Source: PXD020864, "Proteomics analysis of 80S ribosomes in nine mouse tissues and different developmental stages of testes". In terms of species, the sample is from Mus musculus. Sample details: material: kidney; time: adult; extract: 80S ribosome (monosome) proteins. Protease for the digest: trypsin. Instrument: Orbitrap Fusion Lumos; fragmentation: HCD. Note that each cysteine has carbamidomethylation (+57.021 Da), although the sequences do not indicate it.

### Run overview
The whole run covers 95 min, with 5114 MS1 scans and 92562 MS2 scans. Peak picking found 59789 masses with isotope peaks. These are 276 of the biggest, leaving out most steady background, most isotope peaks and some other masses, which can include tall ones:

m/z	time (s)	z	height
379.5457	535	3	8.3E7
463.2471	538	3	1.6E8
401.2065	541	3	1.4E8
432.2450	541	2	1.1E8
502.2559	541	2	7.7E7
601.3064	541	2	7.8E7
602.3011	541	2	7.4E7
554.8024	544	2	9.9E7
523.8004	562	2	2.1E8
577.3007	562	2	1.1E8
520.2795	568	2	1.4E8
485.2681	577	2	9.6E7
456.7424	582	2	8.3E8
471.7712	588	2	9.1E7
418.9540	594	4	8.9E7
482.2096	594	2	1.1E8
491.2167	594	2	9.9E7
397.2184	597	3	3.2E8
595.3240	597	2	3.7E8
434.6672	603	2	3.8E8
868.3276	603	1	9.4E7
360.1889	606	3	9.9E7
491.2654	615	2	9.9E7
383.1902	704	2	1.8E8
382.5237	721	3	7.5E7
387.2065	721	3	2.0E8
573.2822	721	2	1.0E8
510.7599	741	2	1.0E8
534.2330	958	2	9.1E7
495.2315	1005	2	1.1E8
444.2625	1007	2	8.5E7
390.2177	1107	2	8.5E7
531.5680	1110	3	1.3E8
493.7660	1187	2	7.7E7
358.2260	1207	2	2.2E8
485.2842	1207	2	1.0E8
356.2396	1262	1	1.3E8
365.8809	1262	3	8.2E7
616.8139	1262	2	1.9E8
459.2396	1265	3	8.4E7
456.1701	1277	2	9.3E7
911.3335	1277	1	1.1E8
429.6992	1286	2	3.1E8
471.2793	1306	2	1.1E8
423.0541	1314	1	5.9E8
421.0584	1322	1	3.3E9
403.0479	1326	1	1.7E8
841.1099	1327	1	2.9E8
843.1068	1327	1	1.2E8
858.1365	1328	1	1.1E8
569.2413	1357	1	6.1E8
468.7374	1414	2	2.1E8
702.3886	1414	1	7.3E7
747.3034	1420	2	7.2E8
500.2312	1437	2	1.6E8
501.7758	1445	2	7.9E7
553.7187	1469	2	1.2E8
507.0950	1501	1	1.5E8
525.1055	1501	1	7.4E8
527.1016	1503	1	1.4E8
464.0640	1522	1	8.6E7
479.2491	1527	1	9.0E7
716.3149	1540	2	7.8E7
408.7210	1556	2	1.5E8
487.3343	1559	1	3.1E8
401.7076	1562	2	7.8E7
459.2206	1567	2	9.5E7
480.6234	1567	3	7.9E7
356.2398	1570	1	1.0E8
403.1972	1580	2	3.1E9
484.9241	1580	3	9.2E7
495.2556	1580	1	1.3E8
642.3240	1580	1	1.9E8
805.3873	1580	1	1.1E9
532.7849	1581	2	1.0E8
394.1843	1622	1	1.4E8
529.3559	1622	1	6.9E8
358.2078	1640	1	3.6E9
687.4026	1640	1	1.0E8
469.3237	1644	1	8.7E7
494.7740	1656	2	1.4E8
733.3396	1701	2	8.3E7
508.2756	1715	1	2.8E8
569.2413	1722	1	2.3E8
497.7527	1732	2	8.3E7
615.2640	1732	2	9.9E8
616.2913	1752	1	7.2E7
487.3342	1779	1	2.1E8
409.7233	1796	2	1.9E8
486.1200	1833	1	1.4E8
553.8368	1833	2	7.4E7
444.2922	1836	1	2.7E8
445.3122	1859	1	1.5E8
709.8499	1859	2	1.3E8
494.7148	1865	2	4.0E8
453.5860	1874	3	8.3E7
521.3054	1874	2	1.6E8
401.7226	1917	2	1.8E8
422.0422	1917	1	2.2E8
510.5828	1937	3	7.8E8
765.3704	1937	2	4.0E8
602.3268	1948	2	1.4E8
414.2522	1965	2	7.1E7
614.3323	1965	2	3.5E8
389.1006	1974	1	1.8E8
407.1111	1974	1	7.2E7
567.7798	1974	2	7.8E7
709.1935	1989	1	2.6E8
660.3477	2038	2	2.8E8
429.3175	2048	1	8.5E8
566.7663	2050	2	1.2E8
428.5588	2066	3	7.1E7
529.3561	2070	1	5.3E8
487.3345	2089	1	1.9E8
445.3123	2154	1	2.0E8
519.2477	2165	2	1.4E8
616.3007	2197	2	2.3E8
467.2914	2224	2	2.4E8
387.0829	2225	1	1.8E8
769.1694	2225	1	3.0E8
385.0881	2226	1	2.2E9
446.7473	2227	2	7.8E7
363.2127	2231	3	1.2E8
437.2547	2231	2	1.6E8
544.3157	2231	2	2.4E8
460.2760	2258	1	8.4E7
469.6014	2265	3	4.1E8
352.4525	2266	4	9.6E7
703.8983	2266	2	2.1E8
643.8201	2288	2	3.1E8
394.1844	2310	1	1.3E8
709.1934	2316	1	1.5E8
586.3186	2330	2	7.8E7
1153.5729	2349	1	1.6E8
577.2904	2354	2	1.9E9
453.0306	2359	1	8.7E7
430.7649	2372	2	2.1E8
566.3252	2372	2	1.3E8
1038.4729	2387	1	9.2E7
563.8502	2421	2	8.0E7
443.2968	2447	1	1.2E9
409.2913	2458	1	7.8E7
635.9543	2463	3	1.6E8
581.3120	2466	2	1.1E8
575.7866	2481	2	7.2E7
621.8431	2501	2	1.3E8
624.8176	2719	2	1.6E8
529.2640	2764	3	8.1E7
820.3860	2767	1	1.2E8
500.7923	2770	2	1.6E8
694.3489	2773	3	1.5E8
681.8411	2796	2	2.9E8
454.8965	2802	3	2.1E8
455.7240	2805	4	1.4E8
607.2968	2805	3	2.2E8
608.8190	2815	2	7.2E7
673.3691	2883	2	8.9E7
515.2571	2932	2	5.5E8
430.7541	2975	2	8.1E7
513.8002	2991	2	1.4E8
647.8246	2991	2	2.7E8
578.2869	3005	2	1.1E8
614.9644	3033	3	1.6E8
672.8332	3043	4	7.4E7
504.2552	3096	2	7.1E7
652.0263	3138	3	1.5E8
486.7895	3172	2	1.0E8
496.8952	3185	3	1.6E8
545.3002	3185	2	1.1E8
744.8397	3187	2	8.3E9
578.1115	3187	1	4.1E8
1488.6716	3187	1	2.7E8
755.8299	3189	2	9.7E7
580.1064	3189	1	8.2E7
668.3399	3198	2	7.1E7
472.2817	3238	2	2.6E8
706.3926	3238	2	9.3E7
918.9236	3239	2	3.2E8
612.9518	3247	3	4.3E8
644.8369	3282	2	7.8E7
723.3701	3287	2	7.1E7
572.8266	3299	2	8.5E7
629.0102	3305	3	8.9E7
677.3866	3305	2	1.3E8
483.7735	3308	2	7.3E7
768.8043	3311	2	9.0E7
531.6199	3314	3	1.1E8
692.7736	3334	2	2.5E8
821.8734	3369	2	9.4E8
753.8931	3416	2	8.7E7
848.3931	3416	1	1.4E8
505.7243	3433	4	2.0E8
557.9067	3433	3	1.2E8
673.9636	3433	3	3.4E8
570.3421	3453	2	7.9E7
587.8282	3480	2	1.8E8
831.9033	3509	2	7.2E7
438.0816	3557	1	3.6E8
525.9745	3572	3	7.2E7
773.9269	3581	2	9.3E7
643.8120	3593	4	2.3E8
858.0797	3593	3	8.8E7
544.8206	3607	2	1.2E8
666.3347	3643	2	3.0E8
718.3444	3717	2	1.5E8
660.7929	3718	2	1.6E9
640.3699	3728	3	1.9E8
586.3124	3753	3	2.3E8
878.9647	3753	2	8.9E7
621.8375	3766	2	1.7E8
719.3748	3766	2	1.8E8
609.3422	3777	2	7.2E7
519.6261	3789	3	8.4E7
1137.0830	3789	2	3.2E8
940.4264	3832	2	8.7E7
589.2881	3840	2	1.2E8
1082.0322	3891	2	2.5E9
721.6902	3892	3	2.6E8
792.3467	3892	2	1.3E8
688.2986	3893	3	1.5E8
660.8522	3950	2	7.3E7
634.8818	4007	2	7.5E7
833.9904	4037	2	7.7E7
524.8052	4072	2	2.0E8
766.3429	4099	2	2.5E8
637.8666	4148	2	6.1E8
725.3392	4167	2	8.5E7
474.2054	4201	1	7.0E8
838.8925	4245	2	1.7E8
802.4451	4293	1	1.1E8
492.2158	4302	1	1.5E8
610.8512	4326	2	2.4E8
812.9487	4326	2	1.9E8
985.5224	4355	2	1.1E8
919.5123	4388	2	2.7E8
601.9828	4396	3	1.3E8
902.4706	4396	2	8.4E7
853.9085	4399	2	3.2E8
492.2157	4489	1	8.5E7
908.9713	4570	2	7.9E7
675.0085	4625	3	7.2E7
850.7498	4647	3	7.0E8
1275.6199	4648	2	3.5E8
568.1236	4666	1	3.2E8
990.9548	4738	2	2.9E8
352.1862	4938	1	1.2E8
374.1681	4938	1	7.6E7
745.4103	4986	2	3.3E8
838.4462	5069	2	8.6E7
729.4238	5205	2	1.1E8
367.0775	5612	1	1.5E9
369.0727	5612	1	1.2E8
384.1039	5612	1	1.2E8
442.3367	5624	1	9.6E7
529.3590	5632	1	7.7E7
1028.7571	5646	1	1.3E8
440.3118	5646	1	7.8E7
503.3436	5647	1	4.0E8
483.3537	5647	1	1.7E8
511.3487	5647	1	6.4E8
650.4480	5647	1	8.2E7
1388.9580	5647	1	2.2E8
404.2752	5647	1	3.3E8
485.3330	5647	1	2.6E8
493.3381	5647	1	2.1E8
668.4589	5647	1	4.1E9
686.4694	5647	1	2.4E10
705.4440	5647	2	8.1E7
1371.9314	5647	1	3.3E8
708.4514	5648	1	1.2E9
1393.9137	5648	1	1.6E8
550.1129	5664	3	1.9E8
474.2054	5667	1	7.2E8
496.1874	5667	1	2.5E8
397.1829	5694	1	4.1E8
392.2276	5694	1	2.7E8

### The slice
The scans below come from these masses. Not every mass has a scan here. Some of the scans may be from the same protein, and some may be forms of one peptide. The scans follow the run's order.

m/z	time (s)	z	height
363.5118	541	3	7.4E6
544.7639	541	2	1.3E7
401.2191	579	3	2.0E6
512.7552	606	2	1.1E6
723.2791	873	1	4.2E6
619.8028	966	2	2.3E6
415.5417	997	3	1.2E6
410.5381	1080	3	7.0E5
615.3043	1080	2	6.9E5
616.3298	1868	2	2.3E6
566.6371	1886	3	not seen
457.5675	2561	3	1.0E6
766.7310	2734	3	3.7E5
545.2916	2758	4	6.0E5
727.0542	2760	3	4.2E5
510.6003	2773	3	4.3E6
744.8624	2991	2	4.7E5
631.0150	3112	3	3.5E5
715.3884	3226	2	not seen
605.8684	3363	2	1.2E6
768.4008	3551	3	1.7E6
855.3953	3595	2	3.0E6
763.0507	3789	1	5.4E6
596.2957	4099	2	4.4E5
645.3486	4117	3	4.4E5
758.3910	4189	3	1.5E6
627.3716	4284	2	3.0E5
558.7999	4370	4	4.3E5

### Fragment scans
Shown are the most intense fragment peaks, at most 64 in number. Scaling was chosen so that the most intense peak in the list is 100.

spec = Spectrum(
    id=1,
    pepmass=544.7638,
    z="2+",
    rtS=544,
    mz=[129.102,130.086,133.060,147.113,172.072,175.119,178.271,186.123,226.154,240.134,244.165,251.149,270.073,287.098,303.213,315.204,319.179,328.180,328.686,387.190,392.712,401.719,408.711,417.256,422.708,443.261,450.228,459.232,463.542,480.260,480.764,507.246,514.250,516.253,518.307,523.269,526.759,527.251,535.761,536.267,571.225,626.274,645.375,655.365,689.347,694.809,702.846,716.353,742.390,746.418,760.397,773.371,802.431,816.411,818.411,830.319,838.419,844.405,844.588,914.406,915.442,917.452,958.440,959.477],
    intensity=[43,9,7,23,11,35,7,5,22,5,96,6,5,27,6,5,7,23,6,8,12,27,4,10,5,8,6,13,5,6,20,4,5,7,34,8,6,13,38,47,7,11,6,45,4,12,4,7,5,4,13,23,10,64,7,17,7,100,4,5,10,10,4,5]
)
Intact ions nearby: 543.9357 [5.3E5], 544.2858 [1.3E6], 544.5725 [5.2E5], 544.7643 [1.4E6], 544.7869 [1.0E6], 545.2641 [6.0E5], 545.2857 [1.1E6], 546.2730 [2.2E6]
Leading candidate: GNDFHTNKR [very strong]
Peak assignments:
172.072  b2+
175.119  y1+
270.073  b3-NH3+
287.098  b3+
303.213  y2+
319.179  y5-H2O++
392.712  y6-H2O++
401.719  y6++
417.256  y3+
450.228  y7-H2O++
459.232  y7++
507.246  y8-H2O++
516.253  y8++
518.307  y4+
535.761  precursor-H2O++
536.267  precursor-H2O++ iso1
571.225  b5+
655.365  y5+
802.431  y6+
914.406  b8+
917.452  y7+

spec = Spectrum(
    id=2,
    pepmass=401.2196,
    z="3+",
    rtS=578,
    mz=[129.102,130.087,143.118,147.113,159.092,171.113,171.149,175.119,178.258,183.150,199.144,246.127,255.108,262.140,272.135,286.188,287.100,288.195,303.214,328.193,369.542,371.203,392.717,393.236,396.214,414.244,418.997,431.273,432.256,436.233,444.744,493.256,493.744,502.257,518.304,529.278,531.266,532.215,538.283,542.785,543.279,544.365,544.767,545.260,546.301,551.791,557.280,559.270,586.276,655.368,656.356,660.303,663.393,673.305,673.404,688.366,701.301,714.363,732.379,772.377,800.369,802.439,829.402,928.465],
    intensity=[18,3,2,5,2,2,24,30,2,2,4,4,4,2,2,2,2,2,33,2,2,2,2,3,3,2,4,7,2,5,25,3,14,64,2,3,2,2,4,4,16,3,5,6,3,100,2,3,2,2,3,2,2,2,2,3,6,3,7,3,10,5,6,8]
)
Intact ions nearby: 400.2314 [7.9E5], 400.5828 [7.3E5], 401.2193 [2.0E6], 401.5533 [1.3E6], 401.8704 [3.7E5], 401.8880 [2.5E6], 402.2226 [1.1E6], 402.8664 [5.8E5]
Leading candidate: VVDRWNEKR [very strong]
Peak assignments:
159.092  Imm-W
171.149  a2+
175.119  y1+
199.144  b2+
272.135  int. DR
286.188  y2-NH3+
303.214  y2+
371.203  int. VDR
414.244  y3-H2O+
432.256  y3+
436.233  y6-NH3++
444.744  y6++
493.256  y7-H2O++
493.744  y7-NH3++
502.257  y7++
529.278  y4-NH3+
542.785  y8-H2O++
543.279  y8-NH3++
546.301  y4+
551.791  y8++
557.280  int. VDRW
586.276  int. RWNE
656.356  b5+
714.363  y5-H2O+
732.379  y5+

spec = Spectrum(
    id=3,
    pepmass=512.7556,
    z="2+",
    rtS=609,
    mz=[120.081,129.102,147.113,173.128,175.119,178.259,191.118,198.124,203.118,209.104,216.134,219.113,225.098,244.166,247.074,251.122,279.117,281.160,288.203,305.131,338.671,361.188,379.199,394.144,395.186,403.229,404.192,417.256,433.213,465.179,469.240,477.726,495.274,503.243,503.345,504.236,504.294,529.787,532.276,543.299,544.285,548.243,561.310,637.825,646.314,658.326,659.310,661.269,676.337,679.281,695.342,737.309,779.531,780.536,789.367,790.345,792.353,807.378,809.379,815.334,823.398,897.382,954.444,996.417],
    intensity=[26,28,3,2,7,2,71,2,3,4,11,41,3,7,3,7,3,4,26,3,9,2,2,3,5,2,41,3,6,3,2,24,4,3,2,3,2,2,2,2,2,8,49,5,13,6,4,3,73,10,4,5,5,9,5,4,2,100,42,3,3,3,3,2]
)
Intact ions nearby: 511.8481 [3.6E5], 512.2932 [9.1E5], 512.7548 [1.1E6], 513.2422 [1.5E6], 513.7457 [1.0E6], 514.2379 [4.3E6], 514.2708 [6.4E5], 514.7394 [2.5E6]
Leading candidate: SKYNEDIR [very strong]
Peak assignments:
175.119  y1+
198.124  b2-H2O+
216.134  b2+
288.203  y2+
361.188  b3-H2O+
379.199  b3+
403.229  y3+
469.240  y7++
532.276  y4+
646.314  y5+
737.309  b6+
792.353  y6-NH3+
809.379  y6+

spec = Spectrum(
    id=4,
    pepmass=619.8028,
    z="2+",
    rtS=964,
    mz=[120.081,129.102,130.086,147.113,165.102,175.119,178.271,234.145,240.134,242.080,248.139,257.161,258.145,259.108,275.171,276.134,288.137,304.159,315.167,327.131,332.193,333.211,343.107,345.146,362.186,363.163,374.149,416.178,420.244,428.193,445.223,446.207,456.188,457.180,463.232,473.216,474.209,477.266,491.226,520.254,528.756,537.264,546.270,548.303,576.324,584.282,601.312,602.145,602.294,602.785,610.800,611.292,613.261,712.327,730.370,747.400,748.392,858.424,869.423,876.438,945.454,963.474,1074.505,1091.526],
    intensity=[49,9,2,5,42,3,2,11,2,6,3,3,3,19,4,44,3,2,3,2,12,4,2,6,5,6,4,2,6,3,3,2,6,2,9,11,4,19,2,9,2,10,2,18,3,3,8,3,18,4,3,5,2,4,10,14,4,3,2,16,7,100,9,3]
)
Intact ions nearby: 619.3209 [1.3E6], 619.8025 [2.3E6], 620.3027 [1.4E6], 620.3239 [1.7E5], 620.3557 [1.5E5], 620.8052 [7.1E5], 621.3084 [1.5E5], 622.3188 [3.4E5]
Leading candidate: FQSEQAAGSVSK [very strong]
Peak assignments:
120.081  Imm-F
129.102  y1-H2O+
130.086  y1-NH3+
147.113  y1+
234.145  y2+
248.139  a2+
259.108  b2-NH3+
276.134  b2+
315.167  int. AGSV
333.211  y3+
363.163  b3+
416.178  int. SEQA
420.244  y4+
477.266  y5+
537.264  y11-H2O++
546.270  y11++
548.303  y6+
610.800  precursor-H2O++
611.292  precursor-NH3++
730.370  y8-NH3+
747.400  y8+
858.424  y9-H2O+
876.438  y9+
945.454  y10-H2O+
963.474  y10+
1091.526  y11+

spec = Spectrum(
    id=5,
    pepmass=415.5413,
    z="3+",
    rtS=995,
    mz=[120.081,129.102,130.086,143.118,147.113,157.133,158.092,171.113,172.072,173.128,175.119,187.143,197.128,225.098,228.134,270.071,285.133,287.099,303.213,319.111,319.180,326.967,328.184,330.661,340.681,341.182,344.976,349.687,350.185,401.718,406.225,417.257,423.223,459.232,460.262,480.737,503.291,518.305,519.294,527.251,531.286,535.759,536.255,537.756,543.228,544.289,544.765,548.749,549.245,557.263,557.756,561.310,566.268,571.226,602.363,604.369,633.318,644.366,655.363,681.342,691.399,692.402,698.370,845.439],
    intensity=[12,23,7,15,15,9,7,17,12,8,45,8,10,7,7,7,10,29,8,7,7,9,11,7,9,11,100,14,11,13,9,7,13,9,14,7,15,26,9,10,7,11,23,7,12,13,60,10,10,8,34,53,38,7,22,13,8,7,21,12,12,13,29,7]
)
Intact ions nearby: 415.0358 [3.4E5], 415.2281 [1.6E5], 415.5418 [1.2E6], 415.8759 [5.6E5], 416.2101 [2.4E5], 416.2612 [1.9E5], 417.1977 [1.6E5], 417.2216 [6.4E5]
Leading candidate: LGNDFHTNK[Carbamyl]R [weak]
Peak assignments:
120.081  Imm-F
143.118  a2+
158.092  y1-NH3+
171.113  b2+
175.119  y1+
287.099  int. GND
340.681  y5-H2O++
349.687  y5++
423.223  y6++
460.262  y3+
480.737  y7++
535.759  b9++
537.756  y8++
544.289  y4-NH3+
557.263  y9-H2O++
557.756  y9-NH3++
561.310  y4+
566.268  y9++
681.342  y5-NH3+
698.370  y5+
845.439  y6+

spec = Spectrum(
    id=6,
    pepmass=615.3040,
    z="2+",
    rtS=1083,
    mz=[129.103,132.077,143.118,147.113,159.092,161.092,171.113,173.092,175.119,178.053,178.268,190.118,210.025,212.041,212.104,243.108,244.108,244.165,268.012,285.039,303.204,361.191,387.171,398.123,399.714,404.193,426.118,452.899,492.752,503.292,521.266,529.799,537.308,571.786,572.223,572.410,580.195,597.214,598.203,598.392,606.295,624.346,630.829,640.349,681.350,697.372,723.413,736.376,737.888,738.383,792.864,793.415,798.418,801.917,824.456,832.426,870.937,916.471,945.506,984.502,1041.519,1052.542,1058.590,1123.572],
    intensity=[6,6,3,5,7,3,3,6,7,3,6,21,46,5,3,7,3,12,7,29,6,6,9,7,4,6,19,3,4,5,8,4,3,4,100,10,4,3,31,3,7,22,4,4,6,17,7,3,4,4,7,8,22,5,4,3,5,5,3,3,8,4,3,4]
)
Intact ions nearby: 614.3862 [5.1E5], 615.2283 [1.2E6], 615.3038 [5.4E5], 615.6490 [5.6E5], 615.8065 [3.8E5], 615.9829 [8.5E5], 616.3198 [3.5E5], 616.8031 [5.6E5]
Leading candidate: STGWTGHVAGTR [very strong]
Peak assignments:
159.092  Imm-W
161.092  a2+
175.119  y1+
399.714  y8++
492.752  y9++
503.292  y5+
521.266  y10++
571.786  y11++
606.295  precursor-H2O++
640.349  y6+
697.372  y7+
798.418  y8+
984.502  y9+
1041.519  y10+

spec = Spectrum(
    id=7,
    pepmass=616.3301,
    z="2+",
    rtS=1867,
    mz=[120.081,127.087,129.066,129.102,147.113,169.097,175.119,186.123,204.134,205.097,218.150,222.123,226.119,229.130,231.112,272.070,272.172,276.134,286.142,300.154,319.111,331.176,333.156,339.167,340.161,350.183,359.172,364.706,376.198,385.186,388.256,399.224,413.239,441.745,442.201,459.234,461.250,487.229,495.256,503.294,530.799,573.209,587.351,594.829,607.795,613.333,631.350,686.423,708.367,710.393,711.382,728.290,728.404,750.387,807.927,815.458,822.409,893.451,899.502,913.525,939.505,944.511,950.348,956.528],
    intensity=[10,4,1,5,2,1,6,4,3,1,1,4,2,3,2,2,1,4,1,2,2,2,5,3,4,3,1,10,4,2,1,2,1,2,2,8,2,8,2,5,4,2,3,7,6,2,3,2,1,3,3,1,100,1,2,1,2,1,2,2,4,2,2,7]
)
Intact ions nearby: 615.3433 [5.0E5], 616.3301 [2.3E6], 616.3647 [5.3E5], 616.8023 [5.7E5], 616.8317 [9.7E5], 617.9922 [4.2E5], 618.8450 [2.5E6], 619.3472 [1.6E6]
Leading candidate: GAFGK[Carbamyl]PQGTVAR [strong]
Peak assignments:
120.081  Imm-F
129.066  b2+
175.119  y1+
205.097  int. FG
226.119  int. PQ
229.130  y2-NH3+
276.134  b3+
333.156  b4+
364.706  y7++
376.198  int. FGK[Carbamyl]
385.186  b8-NH3++
441.745  y8-NH3++
487.229  b5-NH3+
503.294  y5+
631.350  y6+
710.393  y7-H2O+
711.382  y7-NH3+
728.404  y7+
899.502  y8+
939.505  y9-NH3+
956.528  y9+

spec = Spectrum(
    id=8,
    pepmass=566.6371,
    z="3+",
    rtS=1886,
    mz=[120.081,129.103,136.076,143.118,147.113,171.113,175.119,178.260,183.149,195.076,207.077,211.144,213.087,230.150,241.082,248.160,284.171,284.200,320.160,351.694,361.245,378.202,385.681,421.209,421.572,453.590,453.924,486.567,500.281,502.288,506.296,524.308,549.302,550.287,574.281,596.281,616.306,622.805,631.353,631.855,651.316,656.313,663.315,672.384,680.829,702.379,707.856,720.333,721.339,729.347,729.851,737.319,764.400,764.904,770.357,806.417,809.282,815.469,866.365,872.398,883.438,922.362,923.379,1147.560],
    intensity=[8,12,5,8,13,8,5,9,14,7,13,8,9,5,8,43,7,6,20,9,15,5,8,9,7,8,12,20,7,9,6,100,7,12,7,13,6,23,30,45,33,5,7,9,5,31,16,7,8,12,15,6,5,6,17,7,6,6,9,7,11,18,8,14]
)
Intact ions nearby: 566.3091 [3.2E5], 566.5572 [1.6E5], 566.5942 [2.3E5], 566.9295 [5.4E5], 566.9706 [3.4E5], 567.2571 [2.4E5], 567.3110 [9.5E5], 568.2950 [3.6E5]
Leading candidate: AVILGPPGSGKGTVCER [strong]
Peak assignments:
143.118  a2+
171.113  b2+
175.119  y1+
284.200  b3+
574.281  y11++
622.805  y12++
651.316  y13++
707.856  y14++
721.339  y6+
764.400  y15++
764.904  y15++ iso1
1147.560  y11+

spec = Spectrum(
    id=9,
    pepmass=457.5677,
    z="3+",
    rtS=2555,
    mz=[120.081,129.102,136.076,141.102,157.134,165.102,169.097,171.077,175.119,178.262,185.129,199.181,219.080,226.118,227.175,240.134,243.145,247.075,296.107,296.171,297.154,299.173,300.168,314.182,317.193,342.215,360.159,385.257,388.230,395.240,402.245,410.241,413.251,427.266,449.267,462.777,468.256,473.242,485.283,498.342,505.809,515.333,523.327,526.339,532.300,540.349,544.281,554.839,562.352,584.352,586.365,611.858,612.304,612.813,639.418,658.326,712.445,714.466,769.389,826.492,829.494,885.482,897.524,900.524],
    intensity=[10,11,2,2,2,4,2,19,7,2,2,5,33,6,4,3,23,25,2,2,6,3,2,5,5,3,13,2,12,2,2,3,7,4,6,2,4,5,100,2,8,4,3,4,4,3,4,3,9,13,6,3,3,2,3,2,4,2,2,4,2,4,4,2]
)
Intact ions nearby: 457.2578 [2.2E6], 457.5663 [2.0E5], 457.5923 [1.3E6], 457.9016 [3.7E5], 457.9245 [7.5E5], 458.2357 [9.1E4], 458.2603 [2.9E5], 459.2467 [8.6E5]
Leading candidate: FCYADKALLNR [strong]
Peak assignments:
120.081  Imm-F
136.076  Imm-Y
175.119  y1+
402.245  y3+
515.333  y4+
532.300  y9++
586.365  y5+
612.304  y10++
714.466  y6+
829.494  y7+
900.524  y8+

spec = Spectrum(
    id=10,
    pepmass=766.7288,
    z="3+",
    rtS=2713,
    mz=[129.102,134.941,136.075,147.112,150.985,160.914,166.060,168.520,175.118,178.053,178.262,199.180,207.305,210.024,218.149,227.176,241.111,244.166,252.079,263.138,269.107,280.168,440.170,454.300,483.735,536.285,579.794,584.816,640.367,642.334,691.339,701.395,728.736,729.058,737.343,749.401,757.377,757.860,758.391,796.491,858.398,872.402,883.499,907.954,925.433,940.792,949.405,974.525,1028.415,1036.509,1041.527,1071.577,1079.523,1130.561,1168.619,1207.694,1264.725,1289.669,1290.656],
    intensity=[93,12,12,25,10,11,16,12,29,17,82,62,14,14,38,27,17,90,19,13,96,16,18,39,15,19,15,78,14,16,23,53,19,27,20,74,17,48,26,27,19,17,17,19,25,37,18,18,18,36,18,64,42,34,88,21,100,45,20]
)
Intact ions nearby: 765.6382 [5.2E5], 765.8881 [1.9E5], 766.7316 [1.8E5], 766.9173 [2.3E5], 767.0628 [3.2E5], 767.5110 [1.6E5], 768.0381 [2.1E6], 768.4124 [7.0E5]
Leading candidate: IIEQCLNKMPPGEIKVDDAK [strong]
Peak assignments:
129.102  y1-H2O+
147.112  y1+
199.180  a2+
218.149  y2+
227.176  b2+
536.285  y10++
584.816  y11++
691.339  b12++
757.377  b6+
907.954  y16++
974.525  y9+
1036.509  y18++
1071.577  y10+
1130.561  b9+
1168.619  y11+

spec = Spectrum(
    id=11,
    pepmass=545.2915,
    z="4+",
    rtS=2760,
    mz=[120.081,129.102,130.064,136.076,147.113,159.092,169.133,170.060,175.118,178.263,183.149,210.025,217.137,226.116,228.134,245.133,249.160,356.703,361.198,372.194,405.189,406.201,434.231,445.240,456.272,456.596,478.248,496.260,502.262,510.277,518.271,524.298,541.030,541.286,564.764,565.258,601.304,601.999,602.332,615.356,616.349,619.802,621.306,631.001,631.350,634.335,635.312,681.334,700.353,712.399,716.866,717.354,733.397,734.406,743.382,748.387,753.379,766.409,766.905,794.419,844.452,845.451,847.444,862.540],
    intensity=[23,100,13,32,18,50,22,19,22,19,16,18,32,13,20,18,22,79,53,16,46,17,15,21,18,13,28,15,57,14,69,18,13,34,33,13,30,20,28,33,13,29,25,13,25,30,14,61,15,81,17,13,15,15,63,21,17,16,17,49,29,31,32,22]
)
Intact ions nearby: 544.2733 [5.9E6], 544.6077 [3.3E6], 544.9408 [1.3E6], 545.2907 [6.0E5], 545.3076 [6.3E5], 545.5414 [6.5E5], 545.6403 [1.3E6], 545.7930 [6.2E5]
Leading candidate: WTSPQVIKETHKPLGDWR [strong]
Peak assignments:
159.092  Imm-W
175.118  y1+
361.198  y2+
372.194  y6++
496.260  y8-NH3++
541.030  precursor-NH3++++
601.999  y15+++
602.332  y15+++ iso1
681.334  b6-H2O+
743.382  y6+
794.419  b7-H2O+
845.451  y14-NH3++

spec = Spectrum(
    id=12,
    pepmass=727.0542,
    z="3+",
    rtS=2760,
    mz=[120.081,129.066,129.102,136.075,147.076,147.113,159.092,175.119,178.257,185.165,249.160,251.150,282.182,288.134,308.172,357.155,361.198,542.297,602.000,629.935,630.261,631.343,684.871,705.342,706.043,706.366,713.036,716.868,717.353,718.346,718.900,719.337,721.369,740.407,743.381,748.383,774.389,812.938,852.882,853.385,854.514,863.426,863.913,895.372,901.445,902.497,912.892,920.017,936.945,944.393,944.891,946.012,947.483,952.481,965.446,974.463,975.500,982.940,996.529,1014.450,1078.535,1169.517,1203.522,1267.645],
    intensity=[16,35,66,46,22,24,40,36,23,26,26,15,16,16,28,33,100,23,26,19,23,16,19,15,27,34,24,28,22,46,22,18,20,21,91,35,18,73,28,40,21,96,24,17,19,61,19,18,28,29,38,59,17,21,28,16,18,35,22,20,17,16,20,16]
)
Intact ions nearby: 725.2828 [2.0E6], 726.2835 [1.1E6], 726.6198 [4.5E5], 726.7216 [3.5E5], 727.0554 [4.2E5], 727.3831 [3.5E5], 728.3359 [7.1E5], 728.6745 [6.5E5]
Leading candidate: WTSPQVIKETHKPLGDWR selected as M+1 [strong]
Peak assignments:
159.092  Imm-W
175.119  y1+
288.134  b2+
357.155  b3-H2O+
361.198  y2+
602.000  y15+++
740.407  y12++
743.381  y6+
902.497  y15++
946.012  y16++
996.529  y17++

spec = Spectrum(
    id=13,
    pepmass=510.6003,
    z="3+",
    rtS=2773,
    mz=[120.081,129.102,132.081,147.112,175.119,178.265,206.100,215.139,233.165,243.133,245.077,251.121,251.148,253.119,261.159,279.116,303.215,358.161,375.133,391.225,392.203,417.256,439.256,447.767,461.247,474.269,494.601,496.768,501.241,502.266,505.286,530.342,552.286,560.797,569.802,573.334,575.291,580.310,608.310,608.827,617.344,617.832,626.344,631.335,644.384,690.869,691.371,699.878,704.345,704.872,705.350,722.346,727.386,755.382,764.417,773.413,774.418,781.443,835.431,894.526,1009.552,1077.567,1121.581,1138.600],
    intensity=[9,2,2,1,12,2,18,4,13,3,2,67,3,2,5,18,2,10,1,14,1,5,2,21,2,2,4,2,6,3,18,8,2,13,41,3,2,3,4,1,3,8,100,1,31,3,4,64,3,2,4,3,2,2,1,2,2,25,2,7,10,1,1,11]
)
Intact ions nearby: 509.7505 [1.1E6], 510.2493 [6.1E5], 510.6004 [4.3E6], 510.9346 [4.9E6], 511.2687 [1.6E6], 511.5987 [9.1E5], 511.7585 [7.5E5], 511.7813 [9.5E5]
Leading candidate: MFIEDLHNLNKR [very strong]
Peak assignments:
120.081  Imm-F
175.119  y1+
215.139  int. IE-CO
233.165  int. FI-CO
243.133  int. IE
245.077  int. ED
251.121  a2+
251.148  int. LH
261.159  int. FI
279.116  b2+
303.215  y2+
358.161  int. IED
391.225  y6++
392.203  b3+
417.256  y3+
439.256  y7-NH3++
447.767  y7++
496.768  y8-NH3++
530.342  y4+
560.797  y9-H2O++
569.802  y9++
617.344  y10-H2O++
617.832  y10-NH3++
626.344  y10++
644.384  y5+
690.869  y11-H2O++
691.371  y11-NH3++
699.878  y11++
764.417  y6-NH3+
781.443  y6+
894.526  y7+
1009.552  y8+
1138.600  y9+

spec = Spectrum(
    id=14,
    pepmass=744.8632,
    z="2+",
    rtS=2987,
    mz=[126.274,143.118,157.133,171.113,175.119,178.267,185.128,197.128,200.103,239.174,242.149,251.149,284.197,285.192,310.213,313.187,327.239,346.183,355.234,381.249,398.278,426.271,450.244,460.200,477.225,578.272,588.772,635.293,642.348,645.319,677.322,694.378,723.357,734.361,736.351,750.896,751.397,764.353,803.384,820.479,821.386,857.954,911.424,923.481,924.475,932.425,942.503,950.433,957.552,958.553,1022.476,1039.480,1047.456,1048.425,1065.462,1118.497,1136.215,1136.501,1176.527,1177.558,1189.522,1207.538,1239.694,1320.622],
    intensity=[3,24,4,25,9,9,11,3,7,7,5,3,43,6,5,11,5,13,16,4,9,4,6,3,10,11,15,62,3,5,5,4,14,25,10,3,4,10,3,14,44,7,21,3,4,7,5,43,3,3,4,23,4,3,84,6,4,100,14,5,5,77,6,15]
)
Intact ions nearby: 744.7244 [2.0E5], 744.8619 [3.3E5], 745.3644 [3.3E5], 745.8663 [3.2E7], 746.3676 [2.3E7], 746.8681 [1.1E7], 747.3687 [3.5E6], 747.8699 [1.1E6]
Leading candidate: [Carbamyl]-GVLHQFSGTETNR [weak]
Peak assignments:
175.119  y1+
200.103  b2+
285.192  a3+
313.187  b3+
450.244  b4+
477.225  b9-NH3++
588.772  y10++
645.319  y11++
677.322  y6+
736.351  precursor-NH3++
764.353  y7+
911.424  y8+
1039.480  y9+
1176.527  y10+

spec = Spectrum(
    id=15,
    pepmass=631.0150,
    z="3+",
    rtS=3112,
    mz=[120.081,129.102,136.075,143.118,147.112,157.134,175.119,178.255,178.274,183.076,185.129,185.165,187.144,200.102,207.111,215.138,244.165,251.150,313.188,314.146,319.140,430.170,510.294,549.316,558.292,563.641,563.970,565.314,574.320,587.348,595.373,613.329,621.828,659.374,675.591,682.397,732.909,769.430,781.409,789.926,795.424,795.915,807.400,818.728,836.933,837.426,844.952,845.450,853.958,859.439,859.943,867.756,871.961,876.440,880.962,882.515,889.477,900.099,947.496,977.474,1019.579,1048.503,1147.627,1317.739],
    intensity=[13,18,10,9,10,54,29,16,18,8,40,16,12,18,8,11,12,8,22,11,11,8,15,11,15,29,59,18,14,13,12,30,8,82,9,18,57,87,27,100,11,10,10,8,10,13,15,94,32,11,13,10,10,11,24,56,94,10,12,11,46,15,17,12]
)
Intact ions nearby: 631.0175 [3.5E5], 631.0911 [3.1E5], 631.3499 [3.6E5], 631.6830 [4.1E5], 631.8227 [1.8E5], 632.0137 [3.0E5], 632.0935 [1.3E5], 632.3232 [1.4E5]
Leading candidate: IAQNFGLQHLSSGHLLR [very strong]
Peak assignments:
120.081  Imm-F
157.134  a2+
175.119  y1+
185.129  b2+
200.102  int. AQ
251.150  int. HL
313.188  b3+
314.146  int. AQN
319.140  int. NFG
510.294  y9++
565.314  y10-H2O++
574.320  y10++
595.373  y5+
659.374  y12++
682.397  y6+
732.909  y13++
769.430  y7+
781.409  y14-NH3++
789.926  y14++
844.952  y15-H2O++
845.450  y15-NH3++
853.958  y15++
880.962  y16-NH3++
882.515  y8+
889.477  y16++
1019.579  y9+
1147.627  y10+
1317.739  y12+

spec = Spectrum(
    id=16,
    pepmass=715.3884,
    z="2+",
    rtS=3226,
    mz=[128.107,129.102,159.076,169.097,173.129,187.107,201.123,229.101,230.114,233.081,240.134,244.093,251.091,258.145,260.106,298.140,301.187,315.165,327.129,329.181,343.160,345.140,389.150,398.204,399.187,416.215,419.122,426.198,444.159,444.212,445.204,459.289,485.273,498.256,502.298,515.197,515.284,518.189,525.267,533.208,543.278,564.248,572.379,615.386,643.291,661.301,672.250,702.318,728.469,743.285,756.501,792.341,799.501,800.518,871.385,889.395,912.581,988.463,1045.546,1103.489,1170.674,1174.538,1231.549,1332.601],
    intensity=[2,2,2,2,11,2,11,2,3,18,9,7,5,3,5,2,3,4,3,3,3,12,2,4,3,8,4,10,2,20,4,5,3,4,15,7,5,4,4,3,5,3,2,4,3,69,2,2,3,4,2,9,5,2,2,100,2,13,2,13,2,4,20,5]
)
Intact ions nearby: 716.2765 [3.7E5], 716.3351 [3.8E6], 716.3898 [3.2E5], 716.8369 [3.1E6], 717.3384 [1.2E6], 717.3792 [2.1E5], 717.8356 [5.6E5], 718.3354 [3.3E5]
Leading candidate: VCEEIAIIPSK[Carbamyl]K [very weak]
Peak assignments:
129.102  y1-H2O+
260.106  b2+
301.187  y2-NH3+
389.150  b3+
485.273  y4-NH3+
502.298  y4+
518.189  b4+
615.386  y5+
702.318  b6+
728.469  y6+
799.501  y7+
912.581  y8+
1170.674  y10+

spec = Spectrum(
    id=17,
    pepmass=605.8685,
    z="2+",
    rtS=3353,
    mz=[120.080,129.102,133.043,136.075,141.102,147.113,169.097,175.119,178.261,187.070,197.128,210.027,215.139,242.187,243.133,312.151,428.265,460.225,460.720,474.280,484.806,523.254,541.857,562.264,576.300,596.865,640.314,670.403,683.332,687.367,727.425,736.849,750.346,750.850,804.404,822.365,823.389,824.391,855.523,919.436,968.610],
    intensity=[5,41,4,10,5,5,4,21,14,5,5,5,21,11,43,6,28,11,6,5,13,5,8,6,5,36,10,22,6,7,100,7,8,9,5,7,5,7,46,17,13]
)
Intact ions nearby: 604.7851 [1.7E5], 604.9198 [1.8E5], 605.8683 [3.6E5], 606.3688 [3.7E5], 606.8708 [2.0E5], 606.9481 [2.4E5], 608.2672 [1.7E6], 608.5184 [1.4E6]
Leading candidate: ELIKGPVWLR [very strong]
Peak assignments:
175.119  y1+
197.128  int. PV
215.139  a2+
242.187  int. IK
243.133  b2+
428.265  y7++
474.280  y3+
484.806  y8++
596.865  precursor-H2O++
670.403  y5+
727.425  y6+
855.523  y7+
968.610  y8+

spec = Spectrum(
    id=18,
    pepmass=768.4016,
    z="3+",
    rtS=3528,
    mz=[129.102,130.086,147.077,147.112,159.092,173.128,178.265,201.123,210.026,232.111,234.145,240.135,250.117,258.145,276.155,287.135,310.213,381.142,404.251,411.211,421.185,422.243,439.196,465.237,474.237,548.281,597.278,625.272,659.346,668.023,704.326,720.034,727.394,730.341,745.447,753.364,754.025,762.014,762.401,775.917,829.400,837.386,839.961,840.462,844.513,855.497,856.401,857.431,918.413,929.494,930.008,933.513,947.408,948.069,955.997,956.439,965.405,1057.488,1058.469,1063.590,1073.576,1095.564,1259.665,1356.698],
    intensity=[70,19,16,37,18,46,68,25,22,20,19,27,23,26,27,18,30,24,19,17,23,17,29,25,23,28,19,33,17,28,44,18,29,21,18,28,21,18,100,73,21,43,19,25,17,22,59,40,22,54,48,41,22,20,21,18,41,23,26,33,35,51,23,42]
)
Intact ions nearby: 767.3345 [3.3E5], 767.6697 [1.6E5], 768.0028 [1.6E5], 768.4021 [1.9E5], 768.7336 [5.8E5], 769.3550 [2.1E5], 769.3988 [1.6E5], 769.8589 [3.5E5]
Leading candidate: ETAHWKPPPWNDVDILKEK [very strong]
Peak assignments:
129.102  y1-H2O+
130.086  y1-NH3+
147.112  y1+
159.092  Imm-W
258.145  y2-H2O+
276.155  y2+
404.251  y3+
421.185  b4-H2O+
439.196  b4+
465.237  b8-H2O++
474.237  b8++
597.278  a5+
625.272  b5+
668.023  y16+++
727.394  y12++
730.341  b12++
745.447  y6+
753.364  b6+
762.401  precursor-H2O+++
775.917  y13++
837.386  b14++
839.961  y14++
840.462  y14++ iso1
844.513  y7+
1073.576  y9+
1259.665  y10+
1356.698  y11+

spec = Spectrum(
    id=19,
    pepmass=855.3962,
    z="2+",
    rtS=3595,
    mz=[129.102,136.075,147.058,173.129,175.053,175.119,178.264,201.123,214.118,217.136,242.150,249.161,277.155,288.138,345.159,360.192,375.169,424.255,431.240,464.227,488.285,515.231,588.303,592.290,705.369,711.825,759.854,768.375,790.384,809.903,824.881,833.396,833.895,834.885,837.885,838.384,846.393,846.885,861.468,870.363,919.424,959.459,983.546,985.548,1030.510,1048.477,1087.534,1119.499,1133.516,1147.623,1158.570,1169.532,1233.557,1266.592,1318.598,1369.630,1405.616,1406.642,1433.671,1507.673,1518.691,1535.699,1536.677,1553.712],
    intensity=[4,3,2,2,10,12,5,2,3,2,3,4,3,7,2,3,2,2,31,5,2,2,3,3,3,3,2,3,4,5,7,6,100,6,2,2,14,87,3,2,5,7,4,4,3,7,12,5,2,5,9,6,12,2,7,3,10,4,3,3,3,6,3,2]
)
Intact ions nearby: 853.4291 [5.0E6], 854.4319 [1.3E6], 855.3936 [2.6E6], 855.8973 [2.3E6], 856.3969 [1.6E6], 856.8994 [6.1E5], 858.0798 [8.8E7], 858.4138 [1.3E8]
Leading candidate: [Carbamyl]-MLSCAGADRLQTGMR [strong]
Peak assignments:
147.058  a1+
173.129  int. LS-CO
175.053  b1+
175.119  y1+
201.123  int. LS
242.150  int. LQ
288.138  b2+
375.169  b3+
431.240  y7++
464.227  y4+
588.303  y11++
592.290  y5+
705.369  y6+
711.825  y13++
759.854  y14-NH3++
768.375  y14++
846.393  precursor-H2O++
846.885  precursor-NH3++
861.468  y7+
959.459  y8-NH3+
1030.510  y9-NH3+
1087.534  y10-NH3+
1158.570  y11-NH3+
1318.598  y12-NH3+
1405.616  y13-NH3+

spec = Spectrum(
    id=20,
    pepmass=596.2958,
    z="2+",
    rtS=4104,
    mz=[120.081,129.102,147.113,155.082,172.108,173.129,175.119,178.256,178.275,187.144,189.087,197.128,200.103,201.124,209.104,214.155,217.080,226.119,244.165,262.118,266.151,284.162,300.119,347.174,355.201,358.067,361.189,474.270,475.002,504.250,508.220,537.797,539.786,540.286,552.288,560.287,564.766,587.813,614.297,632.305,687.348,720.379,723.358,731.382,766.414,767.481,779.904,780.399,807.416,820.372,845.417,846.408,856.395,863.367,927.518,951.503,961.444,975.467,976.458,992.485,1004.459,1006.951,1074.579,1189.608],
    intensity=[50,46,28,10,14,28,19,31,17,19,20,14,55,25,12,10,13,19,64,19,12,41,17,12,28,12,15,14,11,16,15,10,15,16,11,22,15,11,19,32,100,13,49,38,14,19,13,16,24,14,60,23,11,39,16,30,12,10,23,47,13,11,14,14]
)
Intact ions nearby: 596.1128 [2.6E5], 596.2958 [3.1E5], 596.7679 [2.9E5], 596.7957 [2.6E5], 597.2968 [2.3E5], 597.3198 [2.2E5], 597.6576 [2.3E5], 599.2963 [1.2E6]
Leading candidate: [Carbamyl]-GVFNVQMEPK [moderate]
Peak assignments:
120.081  Imm-F
129.102  y1-H2O+
147.113  y1+
172.108  a2+
200.103  b2+
244.165  y2+
347.174  b3+
355.201  y3-H2O+
361.189  int. VFN
504.250  y4+
560.287  b5+
614.297  y5-H2O+
632.305  y5+
731.382  y6+
845.417  y7+
975.467  y8-NH3+
992.485  y8+

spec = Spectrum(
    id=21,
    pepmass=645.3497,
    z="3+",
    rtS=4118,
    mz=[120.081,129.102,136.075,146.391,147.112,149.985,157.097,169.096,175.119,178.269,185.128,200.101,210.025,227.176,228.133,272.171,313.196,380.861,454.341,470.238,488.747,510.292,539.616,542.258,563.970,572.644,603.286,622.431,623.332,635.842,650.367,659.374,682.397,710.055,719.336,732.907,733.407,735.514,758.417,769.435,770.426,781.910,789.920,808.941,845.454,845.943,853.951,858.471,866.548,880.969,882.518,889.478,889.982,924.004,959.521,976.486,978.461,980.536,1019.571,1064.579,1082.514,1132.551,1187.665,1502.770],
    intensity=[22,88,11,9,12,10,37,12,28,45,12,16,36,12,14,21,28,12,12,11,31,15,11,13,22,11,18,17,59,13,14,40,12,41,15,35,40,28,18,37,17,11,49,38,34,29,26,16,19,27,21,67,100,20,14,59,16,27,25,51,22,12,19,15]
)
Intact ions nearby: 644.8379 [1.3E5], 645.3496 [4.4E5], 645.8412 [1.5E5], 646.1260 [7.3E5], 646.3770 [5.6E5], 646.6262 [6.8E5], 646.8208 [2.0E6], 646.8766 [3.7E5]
Compared with scan 15, this peptide measures about 43.00 Da heavier. The peaks in common include that scan's y8+, y9+, y9++, y12++, y13++, y14++, y15++ and y16++. Moved by the same mass: that scan's b2+ to 228.133.
Leading candidate: [Carbamyl]-IAQNFGLQHLSSGHLLR [strong]
Peak assignments:
120.081  Imm-F
129.102  a1+
157.097  b1+
175.119  y1+
228.133  b2+
470.238  b4+
510.292  y9++
650.367  y12-H2O++
659.374  y12++
682.397  y6+
732.907  y13++
733.407  y13++ iso1
769.435  y7+
789.920  y14++
845.454  y15-NH3++
853.951  y15++
880.969  y16-NH3++
882.518  y8+
889.478  y16++
889.982  y16++ iso1
1019.571  y9+

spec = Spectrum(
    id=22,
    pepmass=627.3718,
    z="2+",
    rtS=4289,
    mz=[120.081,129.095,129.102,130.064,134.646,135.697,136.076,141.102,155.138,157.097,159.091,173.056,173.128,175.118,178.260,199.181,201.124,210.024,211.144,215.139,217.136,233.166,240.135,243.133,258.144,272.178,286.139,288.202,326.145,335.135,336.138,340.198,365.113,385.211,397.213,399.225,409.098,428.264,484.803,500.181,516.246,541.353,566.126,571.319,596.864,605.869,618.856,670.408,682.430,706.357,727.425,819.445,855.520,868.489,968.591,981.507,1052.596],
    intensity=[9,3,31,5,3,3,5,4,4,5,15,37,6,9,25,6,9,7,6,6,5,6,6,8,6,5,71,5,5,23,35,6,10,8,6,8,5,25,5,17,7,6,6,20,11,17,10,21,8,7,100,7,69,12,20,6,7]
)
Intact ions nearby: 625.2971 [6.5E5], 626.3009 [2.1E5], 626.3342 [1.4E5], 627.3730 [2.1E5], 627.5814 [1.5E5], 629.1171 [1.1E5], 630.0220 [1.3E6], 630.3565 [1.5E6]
Against scan 17, the neutral mass is about 43.01 Da heavier. The peaks in common include scan 17's y1+, y5+, y6+, y7+, y7++, y8+ and y8++. Moved by the same mass: that scan's b2+ to 286.139.
Leading candidate: [Carbamyl]-ELIKGPVWLR [strong]
Peak assignments:
159.091  Imm-W
173.056  b1+
175.118  y1+
258.144  a2+
286.139  b2+
288.202  y2+
399.225  b3+
428.264  y7++
484.803  y8++
541.353  y9++
618.856  precursor-NH3++
670.408  y5+
727.425  y6+
855.520  y7+
968.591  y8+

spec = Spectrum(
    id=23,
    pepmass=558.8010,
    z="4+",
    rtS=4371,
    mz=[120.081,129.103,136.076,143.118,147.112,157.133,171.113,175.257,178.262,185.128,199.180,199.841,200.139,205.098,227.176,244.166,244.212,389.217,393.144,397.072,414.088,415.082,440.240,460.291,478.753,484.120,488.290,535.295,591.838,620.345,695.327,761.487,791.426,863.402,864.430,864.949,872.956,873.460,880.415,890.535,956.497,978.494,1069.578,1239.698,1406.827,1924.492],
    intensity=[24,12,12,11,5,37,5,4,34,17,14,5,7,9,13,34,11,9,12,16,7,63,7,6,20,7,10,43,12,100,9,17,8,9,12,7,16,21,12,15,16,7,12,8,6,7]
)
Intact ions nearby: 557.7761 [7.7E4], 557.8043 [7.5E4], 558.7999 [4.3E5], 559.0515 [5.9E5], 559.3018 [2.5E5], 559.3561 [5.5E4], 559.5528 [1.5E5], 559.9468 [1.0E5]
Leading candidate: ALFGVYDNIGILGNFEKHPK [very strong]
Peak assignments:
120.081  Imm-F
129.103  y1-H2O+
136.076  Imm-Y
143.118  int. IG-CO
147.112  y1+
157.133  a2+
171.113  int. IG
185.128  b2+
199.180  int. IL-CO
205.098  int. FG
227.176  int. IL
244.166  y2+
389.217  b4+
393.144  int. YDN
460.291  a5+
478.753  y8++
488.290  b5+
535.295  y9++
591.838  y10++
620.345  y11++
791.426  y14++
863.402  b8-NH3+
864.430  y15-NH3++
872.956  y15++
873.460  y15++ iso1
880.415  b8+
956.497  y8+
1069.578  y9+
1239.698  y11+

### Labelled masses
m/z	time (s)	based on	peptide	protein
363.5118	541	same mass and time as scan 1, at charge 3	GNDFHTNKR	Rps17
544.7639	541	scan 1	GNDFHTNKR	Rps17
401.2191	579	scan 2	VVDRWNEKR	Mrpl51
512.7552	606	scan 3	SKYNEDIR	Fis1
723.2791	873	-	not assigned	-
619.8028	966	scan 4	FQSEQAAGSVSK	Fis1
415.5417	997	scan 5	LGNDFHTNK[Carbamyl]R (only a guess)	Rps17, if the peptide is right
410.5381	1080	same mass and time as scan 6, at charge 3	STGWTGHVAGTR	Qprt
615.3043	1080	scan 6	STGWTGHVAGTR	Qprt
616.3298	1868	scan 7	GAFGK[Carbamyl]PQGTVAR	Rpl10 (or a close relative)
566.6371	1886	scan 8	AVILGPPGSGKGTVCER	Ak4
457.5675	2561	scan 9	FCYADKALLNR	Aldh4a1
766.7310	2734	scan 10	IIEQCLNKMPPGEIKVDDAK	Ndufs2
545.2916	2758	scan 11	WTSPQVIKETHKPLGDWR	Aldh4a1
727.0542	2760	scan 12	WTSPQVIKETHKPLGDWR selected as M+1	Aldh4a1
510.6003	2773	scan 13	MFIEDLHNLNKR	Mrpl51
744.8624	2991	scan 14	[Carbamyl]-GVLHQFSGTETNR (only a guess)	Ak4, if the peptide is right
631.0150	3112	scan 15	IAQNFGLQHLSSGHLLR	Ak4
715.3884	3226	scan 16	VCEEIAIIPSK[Carbamyl]K (only a guess)	Rps17, if the peptide is right
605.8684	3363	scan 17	ELIKGPVWLR	Mrpl51
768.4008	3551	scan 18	ETAHWKPPPWNDVDILKEK	Ndufs2
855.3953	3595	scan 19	[Carbamyl]-MLSCAGADRLQTGMR	Rpl10 (or a close relative)
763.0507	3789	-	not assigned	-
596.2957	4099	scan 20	[Carbamyl]-GVFNVQMEPK (uncertain)	Eif2s1, if the peptide is right
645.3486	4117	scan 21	[Carbamyl]-IAQNFGLQHLSSGHLLR	Ak4
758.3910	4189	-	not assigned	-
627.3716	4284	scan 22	[Carbamyl]-ELIKGPVWLR	Mrpl51
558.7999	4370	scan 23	ALFGVYDNIGILGNFEKHPK	Mrpl51

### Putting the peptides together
- Scans 2, 13, 17, 22 and 23: 4 peptides of Large ribosomal subunit protein mL51 (Mrpl51, Q9CPY1). These scans cover residues 43-81 and 102-113 of its 128 residues.
- Scans 3 and 4: 2 peptides of Mitochondrial fission 1 protein (Fis1, Q9CQ92). These scans cover residues 21-32 and 45-52 of its 152 residues.
- Scans 7 and 19: 2 peptides of Large ribosomal subunit protein uL16 (Rpl10, Q6ZWV3). These scans cover residues 102-128 of its 214 residues. Each could also come from a close relative.
- Scans 8, 15 and 21: 2 peptides of Adenylate kinase 4, mitochondrial (Ak4, Q9WUR9). These scans cover residues 8-41 of its 223 residues. Scan 14 may belong here too.
- Scans 9, 11 and 12: 2 peptides of Delta-1-pyrroline-5-carboxylate dehydrogenase, mitochondrial (Aldh4a1, Q8CHT0). These scans cover residues 93-103 and 540-557 of its 562 residues.
- Scans 10 and 18: 2 peptides of NADH dehydrogenase [ubiquinone] iron-sulfur protein 2, mitochondrial (Ndufs2, Q91WD5). These scans cover residues 57-75 and 343-362 of its 463 residues.